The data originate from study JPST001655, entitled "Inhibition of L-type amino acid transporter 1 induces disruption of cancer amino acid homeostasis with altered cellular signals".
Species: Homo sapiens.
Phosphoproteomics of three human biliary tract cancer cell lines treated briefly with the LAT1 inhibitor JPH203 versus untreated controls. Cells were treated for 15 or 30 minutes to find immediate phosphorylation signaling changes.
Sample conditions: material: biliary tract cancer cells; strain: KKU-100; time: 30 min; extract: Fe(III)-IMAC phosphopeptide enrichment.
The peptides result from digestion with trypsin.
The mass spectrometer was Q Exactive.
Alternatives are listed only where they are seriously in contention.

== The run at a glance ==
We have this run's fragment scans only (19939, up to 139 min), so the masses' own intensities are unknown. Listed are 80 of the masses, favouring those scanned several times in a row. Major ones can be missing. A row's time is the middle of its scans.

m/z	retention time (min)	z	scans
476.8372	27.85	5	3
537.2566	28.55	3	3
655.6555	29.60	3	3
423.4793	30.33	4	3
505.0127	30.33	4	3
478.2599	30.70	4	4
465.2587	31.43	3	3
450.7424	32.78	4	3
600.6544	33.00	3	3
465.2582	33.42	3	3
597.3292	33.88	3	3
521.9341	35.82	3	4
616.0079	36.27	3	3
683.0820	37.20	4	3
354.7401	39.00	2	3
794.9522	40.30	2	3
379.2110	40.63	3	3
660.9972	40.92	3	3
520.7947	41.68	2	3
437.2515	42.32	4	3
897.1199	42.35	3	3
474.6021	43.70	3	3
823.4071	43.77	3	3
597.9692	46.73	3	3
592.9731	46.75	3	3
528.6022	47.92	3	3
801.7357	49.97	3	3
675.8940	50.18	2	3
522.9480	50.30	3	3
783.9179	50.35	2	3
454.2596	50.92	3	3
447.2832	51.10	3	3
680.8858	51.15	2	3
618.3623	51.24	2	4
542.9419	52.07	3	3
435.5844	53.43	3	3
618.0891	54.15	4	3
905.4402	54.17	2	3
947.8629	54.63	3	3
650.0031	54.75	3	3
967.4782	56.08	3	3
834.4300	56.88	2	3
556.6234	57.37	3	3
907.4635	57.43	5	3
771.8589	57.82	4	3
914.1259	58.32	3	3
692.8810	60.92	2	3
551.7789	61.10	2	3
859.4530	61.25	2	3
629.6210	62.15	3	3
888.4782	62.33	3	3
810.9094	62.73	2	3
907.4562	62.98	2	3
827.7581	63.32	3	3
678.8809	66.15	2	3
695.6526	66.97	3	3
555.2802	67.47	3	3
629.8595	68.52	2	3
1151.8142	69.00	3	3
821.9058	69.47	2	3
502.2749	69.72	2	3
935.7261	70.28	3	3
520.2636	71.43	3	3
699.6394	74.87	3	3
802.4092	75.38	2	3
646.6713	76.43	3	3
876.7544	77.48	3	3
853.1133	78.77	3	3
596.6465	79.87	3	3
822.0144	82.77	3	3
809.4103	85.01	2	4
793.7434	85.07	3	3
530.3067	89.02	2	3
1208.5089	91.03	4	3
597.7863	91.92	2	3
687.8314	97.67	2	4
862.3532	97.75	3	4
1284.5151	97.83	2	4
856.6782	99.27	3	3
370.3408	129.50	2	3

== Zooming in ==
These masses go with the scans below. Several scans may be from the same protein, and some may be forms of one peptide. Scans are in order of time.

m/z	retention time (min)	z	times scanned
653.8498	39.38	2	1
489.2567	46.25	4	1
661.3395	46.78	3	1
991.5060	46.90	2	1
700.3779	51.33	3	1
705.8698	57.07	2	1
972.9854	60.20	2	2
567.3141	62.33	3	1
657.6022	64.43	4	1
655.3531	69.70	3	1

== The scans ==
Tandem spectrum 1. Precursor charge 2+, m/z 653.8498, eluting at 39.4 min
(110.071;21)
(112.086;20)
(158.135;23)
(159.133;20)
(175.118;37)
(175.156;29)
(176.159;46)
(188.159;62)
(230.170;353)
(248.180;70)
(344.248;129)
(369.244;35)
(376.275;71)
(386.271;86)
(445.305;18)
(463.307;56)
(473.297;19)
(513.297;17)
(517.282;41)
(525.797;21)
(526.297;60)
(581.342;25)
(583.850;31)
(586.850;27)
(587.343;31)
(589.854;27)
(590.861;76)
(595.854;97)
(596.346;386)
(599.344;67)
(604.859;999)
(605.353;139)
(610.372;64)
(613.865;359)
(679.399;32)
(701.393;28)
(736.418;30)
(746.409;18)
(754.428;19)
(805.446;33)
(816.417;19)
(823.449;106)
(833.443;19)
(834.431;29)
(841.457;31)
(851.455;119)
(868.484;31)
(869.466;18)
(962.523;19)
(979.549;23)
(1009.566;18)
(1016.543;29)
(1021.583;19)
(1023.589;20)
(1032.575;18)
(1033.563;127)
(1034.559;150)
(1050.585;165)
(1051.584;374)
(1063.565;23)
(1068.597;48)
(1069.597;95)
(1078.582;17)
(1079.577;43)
Interpreted peaks: immonium R-NH3 at 112.09 | intact tag at 230.17 | y1+ at 376.28 | b1+ at 386.27 | a2+ at 445.31 | y2+ at 463.31 | b2+ at 473.30 | b3-NH3+ at 513.30 | b4-H3PO4+ at 599.34 | parent-H3PO4++ at 604.86 | y3+ at 610.37 | y4-H3PO4+ at 679.40 | y5-H3PO4+ at 736.42 | b5-H3PO4+ at 746.41 | y6-H3PO4+ at 823.45 | b6-H3PO4+ at 833.44
Sequences that fit: {"[TMT6plex]-RSGS[Phospho]FSK[TMT6plex]": "very likely, 95%"}
Source protein: Isoform N of Kinesin light chain 1 (KLC1, Q07866-6) (or a close relative)

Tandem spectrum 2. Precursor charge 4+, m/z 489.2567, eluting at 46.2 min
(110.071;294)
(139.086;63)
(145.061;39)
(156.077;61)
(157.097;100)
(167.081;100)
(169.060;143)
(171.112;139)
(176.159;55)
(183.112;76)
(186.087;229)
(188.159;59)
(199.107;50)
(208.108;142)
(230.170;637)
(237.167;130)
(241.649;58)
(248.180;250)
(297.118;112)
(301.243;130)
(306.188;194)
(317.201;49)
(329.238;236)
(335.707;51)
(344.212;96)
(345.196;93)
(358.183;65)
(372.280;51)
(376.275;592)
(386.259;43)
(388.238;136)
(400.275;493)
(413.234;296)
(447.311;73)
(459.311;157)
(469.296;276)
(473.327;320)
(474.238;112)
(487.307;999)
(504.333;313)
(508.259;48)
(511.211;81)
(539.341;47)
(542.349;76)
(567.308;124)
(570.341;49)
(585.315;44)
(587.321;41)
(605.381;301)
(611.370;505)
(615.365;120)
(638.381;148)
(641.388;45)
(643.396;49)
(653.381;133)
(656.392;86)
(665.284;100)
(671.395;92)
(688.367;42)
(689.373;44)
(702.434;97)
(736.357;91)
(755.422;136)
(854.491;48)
Interpreted peaks: intact tag at 230.17 | y2++ at 237.17 | a1+ at 301.24 | b1+ at 329.24 | a2+ at 372.28 | y1+ at 376.28 | b2+ at 400.28 | a3+ at 459.31 | b3-H2O+ at 469.30 | y2+ at 473.33 | b3+ at 487.31 | y3-H3PO4+ at 542.35 | a5+ at 643.40 | b5-H2O+ at 653.38 | b5+ at 671.40
Sequences that fit: {"[TMT6plex]-VASPSQGQVGSSS[Phospho]PK[TMT6plex]": "likely, 75%", "[TMT6plex]-VASPSQGQVGS[Phospho]SSPK[TMT6plex]": "long shot, 10%", "[TMT6plex]-VASPSQGQVGSS[Phospho]SPK[TMT6plex]": "long shot, 5%"}
Source protein: Plakophilin-4 (PKP4, Q99569)

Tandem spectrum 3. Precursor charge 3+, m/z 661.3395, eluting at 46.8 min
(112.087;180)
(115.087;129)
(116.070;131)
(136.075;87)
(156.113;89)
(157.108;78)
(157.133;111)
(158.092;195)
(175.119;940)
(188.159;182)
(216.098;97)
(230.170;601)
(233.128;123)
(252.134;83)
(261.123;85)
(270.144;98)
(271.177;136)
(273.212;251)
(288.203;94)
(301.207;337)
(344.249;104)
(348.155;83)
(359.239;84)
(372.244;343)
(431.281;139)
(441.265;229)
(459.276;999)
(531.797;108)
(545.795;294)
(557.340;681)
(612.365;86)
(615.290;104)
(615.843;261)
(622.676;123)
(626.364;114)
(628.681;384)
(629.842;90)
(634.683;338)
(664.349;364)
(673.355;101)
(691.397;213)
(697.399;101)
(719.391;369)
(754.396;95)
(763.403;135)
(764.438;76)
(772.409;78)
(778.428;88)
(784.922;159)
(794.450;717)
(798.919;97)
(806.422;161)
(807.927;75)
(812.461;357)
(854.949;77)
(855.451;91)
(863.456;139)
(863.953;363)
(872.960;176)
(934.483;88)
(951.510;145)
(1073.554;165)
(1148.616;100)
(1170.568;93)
Interpreted peaks: immonium R-NH3 at 112.09 | immonium Y at 136.08 | y1-H2O+ at 157.11 | y1-NH3+ at 158.09 | y1+ at 175.12 | internal SQ at 216.10 | intact tag at 230.17 | internal PY-CO at 233.13 | internal PTA-H2O at 252.13 | internal PY at 261.12 | internal PTA at 270.14 | y2-NH3+ at 271.18 | a1+ at 273.21 | y2+ at 288.20 | b1+ at 301.21 | a2+ at 344.25 | internal SPY at 348.16 | y3+ at 359.24 | b2+ at 372.24 | a3+ at 431.28 | b3-H2O+ at 441.27 | b3+ at 459.28 | b8++ at 545.80 | y5+ at 557.34 | y6-H3PO4+ at 626.36 | parent-H3PO4+++ at 628.68 | b10++ at 629.84 | b11-H3PO4++ at 664.35 | a5+ at 691.40 | y7-H3PO4+ at 697.40 | b5+ at 719.39 | b13-H3PO4++ at 763.40 | a6+ at 778.43 | y8-H3PO4+ at 794.45 | b14-H3PO4++ at 798.92 | b6+ at 806.42 | b7+ at 934.48 | b8-NH3+ at 1073.55
Sequences that fit: {"[TMT6plex]-AASPYSQRPAS[Phospho]PTAIR": "near certain, 99%"}
Source protein: Plakophilin-4 (PKP4, Q99569)

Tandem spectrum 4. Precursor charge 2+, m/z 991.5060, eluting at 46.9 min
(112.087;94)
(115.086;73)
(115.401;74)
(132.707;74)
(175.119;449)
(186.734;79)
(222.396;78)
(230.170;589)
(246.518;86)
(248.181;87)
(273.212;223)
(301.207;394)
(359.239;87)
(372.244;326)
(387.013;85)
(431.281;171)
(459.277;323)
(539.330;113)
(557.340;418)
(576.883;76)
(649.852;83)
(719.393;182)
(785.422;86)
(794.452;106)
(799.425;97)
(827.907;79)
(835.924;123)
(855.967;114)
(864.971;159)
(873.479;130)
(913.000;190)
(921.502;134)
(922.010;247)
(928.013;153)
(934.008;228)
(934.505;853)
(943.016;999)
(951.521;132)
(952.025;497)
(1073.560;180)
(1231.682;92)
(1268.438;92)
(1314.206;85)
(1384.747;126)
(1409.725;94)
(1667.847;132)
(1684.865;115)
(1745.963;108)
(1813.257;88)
The same neutral mass as scan 3, at another charge and at about the same time. Recurring here: that scan's b1+, b2+, b3+, b5+, y1+, y3+ and y5+.
Interpreted peaks: immonium R-NH3 at 112.09 | y1+ at 175.12 | intact tag at 230.17 | a1+ at 273.21 | b1+ at 301.21 | y3+ at 359.24 | b2+ at 372.24 | a3+ at 431.28 | b3+ at 459.28 | y5-H2O+ at 539.33 | y5+ at 557.34 | b5+ at 719.39 | y8-H3PO4+ at 794.45 | b8-NH3+ at 1073.56
Sequences that fit: {"[TMT6plex]-AASPYSQRPAS[Phospho]PTAIR": "near certain, 98%"}
Source protein: Plakophilin-4 (PKP4, Q99569)

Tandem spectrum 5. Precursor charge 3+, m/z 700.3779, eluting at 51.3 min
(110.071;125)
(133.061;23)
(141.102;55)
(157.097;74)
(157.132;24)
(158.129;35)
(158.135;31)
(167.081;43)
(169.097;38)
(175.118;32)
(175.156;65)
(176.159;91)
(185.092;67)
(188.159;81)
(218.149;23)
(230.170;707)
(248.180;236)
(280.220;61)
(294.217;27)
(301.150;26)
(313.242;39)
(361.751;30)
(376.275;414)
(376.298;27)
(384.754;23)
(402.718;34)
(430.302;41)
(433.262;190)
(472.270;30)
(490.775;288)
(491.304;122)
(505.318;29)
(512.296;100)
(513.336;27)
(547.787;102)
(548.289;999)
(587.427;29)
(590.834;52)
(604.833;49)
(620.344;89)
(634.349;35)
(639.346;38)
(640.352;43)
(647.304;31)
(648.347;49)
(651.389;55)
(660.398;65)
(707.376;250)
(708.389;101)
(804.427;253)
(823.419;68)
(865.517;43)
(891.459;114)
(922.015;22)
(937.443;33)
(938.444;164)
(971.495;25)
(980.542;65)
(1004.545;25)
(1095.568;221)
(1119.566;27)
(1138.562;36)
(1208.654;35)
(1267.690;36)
Interpreted peaks: internal SP-CO at 157.10 | internal SP-H2O at 167.08 | internal SP at 185.09 | intact tag at 230.17 | b1++ at 294.22 | y1+ at 376.28 | y5++ at 402.72 | b3++ at 433.26 | b4++ at 490.78 | y2+ at 491.30 | b5++ at 548.29 | b1+ at 587.43 | b6++ at 604.83 | y3+ at 620.34 | b7-H2O++ at 639.35 | b7++ at 648.35 | y4+ at 707.38 | y5+ at 804.43 | b3+ at 865.52 | y6+ at 891.46 | b4+ at 980.54 | y7+ at 1004.55 | b5+ at 1095.57 | y8+ at 1119.57 | b6+ at 1208.65
Sequences that fit: {"[TMT6plex]-K[TMT6plex]YDDDISPSEDK[TMT6plex]": "near certain, 99%"}
Source protein: Isoform N of Kinesin light chain 1 (KLC1, Q07866-6) (or a close relative)

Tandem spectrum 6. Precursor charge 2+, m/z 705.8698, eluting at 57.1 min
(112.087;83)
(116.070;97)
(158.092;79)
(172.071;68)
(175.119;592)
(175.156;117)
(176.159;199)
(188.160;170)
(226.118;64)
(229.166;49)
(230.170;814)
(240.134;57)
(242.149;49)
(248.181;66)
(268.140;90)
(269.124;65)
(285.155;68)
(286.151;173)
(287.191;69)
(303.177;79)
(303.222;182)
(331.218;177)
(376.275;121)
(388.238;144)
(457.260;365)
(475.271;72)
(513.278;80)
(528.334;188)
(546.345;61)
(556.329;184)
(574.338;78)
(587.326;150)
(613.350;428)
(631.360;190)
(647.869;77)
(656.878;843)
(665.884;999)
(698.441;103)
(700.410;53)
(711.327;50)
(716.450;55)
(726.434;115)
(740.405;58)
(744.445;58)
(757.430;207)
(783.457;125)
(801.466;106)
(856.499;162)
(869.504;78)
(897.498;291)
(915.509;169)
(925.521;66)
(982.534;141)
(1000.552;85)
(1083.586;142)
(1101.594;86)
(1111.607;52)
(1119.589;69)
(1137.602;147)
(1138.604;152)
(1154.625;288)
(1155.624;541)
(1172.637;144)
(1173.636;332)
Interpreted peaks: immonium R-NH3 at 112.09 | y1-NH3+ at 158.09 | internal GN at 172.07 | y1+ at 175.12 | intact tag at 230.17 | internal LQ at 242.15 | internal IGN at 285.16 | y2-NH3+ at 286.15 | y2+ at 303.18 | a1+ at 303.22 | b1+ at 331.22 | b2+ at 388.24 | b3-H3PO4+ at 457.26 | y4-NH3+ at 513.28 | b4-H3PO4+ at 556.33 | y5+ at 587.33 | b5-H3PO4+ at 613.35 | parent-H3PO4++ at 656.88 | y6+ at 700.41 | b5+ at 711.33 | b6-H3PO4+ at 726.43 | y7-NH3+ at 740.41 | y7+ at 757.43 | b7-H3PO4+ at 783.46 | y8+ at 856.50 | b8-H3PO4+ at 897.50 | y9-H3PO4+ at 925.52 | y10-H3PO4+ at 982.53
Sequences that fit: {"[TMT6plex]-TGS[Phospho]VGIGNLQR": "near certain, 99%"}
Source protein: Plakophilin-4 (PKP4, Q99569)

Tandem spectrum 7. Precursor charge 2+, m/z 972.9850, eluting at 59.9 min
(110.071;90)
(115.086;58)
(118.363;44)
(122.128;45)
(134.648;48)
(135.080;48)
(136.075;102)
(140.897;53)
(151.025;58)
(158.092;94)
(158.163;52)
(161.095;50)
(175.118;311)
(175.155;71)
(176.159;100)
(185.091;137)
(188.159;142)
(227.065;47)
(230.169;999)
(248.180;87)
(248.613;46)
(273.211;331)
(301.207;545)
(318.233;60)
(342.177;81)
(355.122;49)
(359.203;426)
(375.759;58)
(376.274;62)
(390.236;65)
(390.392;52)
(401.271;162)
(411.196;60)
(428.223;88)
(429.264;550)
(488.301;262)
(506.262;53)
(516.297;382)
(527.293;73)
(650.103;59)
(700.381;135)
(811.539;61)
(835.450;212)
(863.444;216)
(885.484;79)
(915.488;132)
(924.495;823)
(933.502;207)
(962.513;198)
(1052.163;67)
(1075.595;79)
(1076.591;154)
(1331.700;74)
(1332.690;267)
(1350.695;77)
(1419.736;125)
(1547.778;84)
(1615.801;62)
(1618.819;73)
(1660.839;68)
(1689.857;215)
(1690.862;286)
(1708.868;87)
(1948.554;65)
Interpreted peaks: immonium Y at 136.08 | y1-NH3+ at 158.09 | y1+ at 175.12 | internal SP at 185.09 | intact tag at 230.17 | a1+ at 273.21 | b1+ at 301.21 | y3-NH3+ at 342.18 | y3+ at 359.20 | a2+ at 401.27 | y4-H3PO4+ at 428.22 | b2+ at 429.26 | a3+ at 488.30 | b3+ at 516.30 | y5-H3PO4+ at 527.29 | b5+ at 700.38 | a6+ at 835.45 | b6+ at 863.44 | y9-H3PO4+ at 885.48 | b7+ at 962.51 | b8+ at 1075.60 | y13-H3PO4+ at 1331.70
Sequences that fit: {"[TMT6plex]-AQSPSYVISTGVS[Phospho]PSR": "near certain, 98%"}
Source protein: Plakophilin-4 (PKP4, Q99569)

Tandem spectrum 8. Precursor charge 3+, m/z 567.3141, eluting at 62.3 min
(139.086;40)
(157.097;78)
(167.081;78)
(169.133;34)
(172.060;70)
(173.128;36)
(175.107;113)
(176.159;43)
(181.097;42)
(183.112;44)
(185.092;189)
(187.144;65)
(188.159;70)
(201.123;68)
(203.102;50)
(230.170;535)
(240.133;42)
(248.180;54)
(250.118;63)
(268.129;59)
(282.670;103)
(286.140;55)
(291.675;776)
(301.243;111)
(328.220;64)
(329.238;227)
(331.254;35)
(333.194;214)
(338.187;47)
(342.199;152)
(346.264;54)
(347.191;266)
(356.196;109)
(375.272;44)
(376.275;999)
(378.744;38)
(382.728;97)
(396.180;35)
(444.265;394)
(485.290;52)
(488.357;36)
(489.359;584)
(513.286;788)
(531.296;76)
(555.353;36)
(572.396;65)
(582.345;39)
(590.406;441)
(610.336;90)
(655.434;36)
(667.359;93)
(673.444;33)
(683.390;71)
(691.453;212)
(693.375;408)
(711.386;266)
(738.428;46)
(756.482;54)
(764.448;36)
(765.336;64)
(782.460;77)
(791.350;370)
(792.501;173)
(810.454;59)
Interpreted peaks: internal TV-CO at 173.13 | internal TT-CO at 175.11 | internal TV-H2O at 183.11 | internal TT-H2O at 185.09 | internal TV at 201.12 | internal TT at 203.10 | intact tag at 230.17 | a1+ at 301.24 | b1+ at 329.24 | y1+ at 376.28 | b2+ at 444.27 | y2+ at 489.36 | b3-H3PO4+ at 513.29 | y3-H2O+ at 572.40 | y3+ at 590.41 | b4-H3PO4+ at 610.34 | y4-H2O+ at 673.44 | y4+ at 691.45 | b5-H3PO4+ at 711.39 | b5-H2O+ at 791.35 | y5+ at 792.50 | b6-H3PO4+ at 810.45
Sequences that fit: {"[TMT6plex]-VDS[Phospho]PTVTTTLK[TMT6plex]": "very likely, 90%", "[TMT6plex]-VDSPT[Phospho]VTTTLK[TMT6plex]": "long shot, 10%"}
Source protein: Isoform N of Kinesin light chain 1 (KLC1, Q07866-6) (or a close relative)

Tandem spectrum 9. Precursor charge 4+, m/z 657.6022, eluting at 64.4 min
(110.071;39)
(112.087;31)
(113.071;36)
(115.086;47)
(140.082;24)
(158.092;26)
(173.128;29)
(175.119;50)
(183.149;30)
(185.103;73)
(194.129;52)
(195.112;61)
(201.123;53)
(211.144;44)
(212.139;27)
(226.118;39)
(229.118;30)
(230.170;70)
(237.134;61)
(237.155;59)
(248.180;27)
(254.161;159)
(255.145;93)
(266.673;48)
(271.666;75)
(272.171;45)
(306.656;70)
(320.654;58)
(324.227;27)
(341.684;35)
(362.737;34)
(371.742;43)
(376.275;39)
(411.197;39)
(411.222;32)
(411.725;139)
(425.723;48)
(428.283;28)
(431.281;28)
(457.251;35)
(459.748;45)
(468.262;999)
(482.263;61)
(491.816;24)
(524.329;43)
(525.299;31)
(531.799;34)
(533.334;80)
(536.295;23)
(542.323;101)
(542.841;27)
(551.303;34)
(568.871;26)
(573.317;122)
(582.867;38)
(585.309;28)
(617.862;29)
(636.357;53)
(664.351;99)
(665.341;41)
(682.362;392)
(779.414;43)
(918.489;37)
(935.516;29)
Interpreted peaks: immonium R-NH3 at 112.09 | y1-NH3+ at 158.09 | internal VT-CO at 173.13 | y1+ at 175.12 | internal PL-CO at 183.15 | internal VT at 201.12 | internal PL at 211.14 | internal PQ at 226.12 | internal VE at 229.12 | intact tag at 230.17 | b2++ at 237.16 | y2-H2O+ at 254.16 | y2-NH3+ at 255.15 | b3-H3PO4++ at 271.67 | y2+ at 272.17 | b3++ at 320.65 | internal PLL at 324.23 | y6++ at 341.68 | internal PQGQ at 411.20 | y7-NH3++ at 411.22 | b5++ at 425.72 | y4+ at 457.25 | y8-NH3++ at 459.75 | y8++ at 468.26 | b6++ at 482.26 | b7++ at 531.80 | b8-H3PO4++ at 533.33 | internal PRPQG at 536.30 | b3-H3PO4+ at 542.32 | b8-H2O++ at 573.32 | b9-H3PO4++ at 582.87 | y5+ at 585.31 | internal PRPQGQ at 664.35 | y6-NH3+ at 665.34 | y6+ at 682.36 | y8-NH3+ at 918.49 | y8+ at 935.52
Sequences that fit: {"[TMT6plex]-SRS[Phospho]PLLVTVVESDPRPQGQPR": "very likely, 95%"}
Source protein: Protein TASOR 2 (TASOR2, Q5VWN6)

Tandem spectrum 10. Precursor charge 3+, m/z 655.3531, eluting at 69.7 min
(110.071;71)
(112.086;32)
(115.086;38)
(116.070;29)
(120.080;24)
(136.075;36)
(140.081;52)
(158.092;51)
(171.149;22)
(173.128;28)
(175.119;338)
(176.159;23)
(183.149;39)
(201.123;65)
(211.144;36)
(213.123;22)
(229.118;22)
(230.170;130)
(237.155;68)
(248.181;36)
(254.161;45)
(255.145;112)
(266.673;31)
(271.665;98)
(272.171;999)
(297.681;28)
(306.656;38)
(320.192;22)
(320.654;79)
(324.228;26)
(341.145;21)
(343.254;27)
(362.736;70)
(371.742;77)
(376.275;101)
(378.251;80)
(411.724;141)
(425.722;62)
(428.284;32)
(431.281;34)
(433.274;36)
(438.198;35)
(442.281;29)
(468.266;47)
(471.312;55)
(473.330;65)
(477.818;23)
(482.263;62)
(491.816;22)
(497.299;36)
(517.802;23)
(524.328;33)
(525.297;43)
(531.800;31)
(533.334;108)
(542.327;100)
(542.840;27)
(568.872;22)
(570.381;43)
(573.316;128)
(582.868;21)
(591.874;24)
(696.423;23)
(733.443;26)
Compared with scan 9, this peptide measures about 663.34 Da lighter. The peaks in common include scan 9's b2++, b3++, b5++, b6++, b7++, y1+ and y2+.
Interpreted peaks: immonium R-NH3 at 112.09 | y1-NH3+ at 158.09 | internal VT-CO at 173.13 | y1+ at 175.12 | internal PL-CO at 183.15 | internal VT at 201.12 | internal PL at 211.14 | internal VE at 229.12 | intact tag at 230.17 | b2++ at 237.16 | y2-H2O+ at 254.16 | y2-NH3+ at 255.15 | b3-H3PO4++ at 271.67 | y2+ at 272.17 | b4-H3PO4++ at 320.19 | b3++ at 320.65 | internal PLL at 324.23 | b5++ at 425.72 | b6-H3PO4++ at 433.27 | b6++ at 482.26 | b7++ at 531.80 | b8-H3PO4++ at 533.33 | b3-H3PO4+ at 542.33 | b8-H2O++ at 573.32 | b9-H3PO4++ at 582.87
Sequences that fit: {"[TMT6plex]-SRS[Phospho]PLLVTVVESDPR": "very likely, 95%"}
Source protein: Protein TASOR 2 (TASOR2, Q5VWN6)

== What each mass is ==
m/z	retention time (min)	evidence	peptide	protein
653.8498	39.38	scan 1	[TMT6plex]-RSGS[Phospho]FSK[TMT6plex]	KLC1 (or a close relative)
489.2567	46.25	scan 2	[TMT6plex]-VASPSQGQVGSSS[Phospho]PK[TMT6plex] (site uncertain)	PKP4
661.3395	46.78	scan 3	[TMT6plex]-AASPYSQRPAS[Phospho]PTAIR	PKP4
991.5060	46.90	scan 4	[TMT6plex]-AASPYSQRPAS[Phospho]PTAIR	PKP4
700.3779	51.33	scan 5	[TMT6plex]-K[TMT6plex]YDDDISPSEDK[TMT6plex]	KLC1 (or a close relative)
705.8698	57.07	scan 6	[TMT6plex]-TGS[Phospho]VGIGNLQR	PKP4
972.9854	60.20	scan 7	[TMT6plex]-AQSPSYVISTGVS[Phospho]PSR	PKP4
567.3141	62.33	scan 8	[TMT6plex]-VDS[Phospho]PTVTTTLK[TMT6plex] (site uncertain)	KLC1 (or a close relative)
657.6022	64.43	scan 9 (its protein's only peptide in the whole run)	[TMT6plex]-SRS[Phospho]PLLVTVVESDPRPQGQPR	TASOR2 (rests on one peptide)
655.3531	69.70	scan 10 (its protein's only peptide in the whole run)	[TMT6plex]-SRS[Phospho]PLLVTVVESDPR	TASOR2 (rests on one peptide)

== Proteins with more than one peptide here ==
- Scans 1, 5 and 8: 3 peptides of Isoform N of Kinesin light chain 1 (KLC1, Q07866-6). These scans cover residues 156-167, 458-468 and 549-555 of its 628 residues. Each could also come from a close relative.
- Scans 2, 3, 4, 6 and 7: 4 peptides of Plakophilin-4 (PKP4, Q99569). These scans cover residues 219-234, 271-286, 325-339 and 445-455 of its 1192 residues.
- Scans 9 and 10: 2 peptides of Protein TASOR 2 (TASOR2, Q5VWN6). These scans cover residues 2035-2055 of its 2430 residues.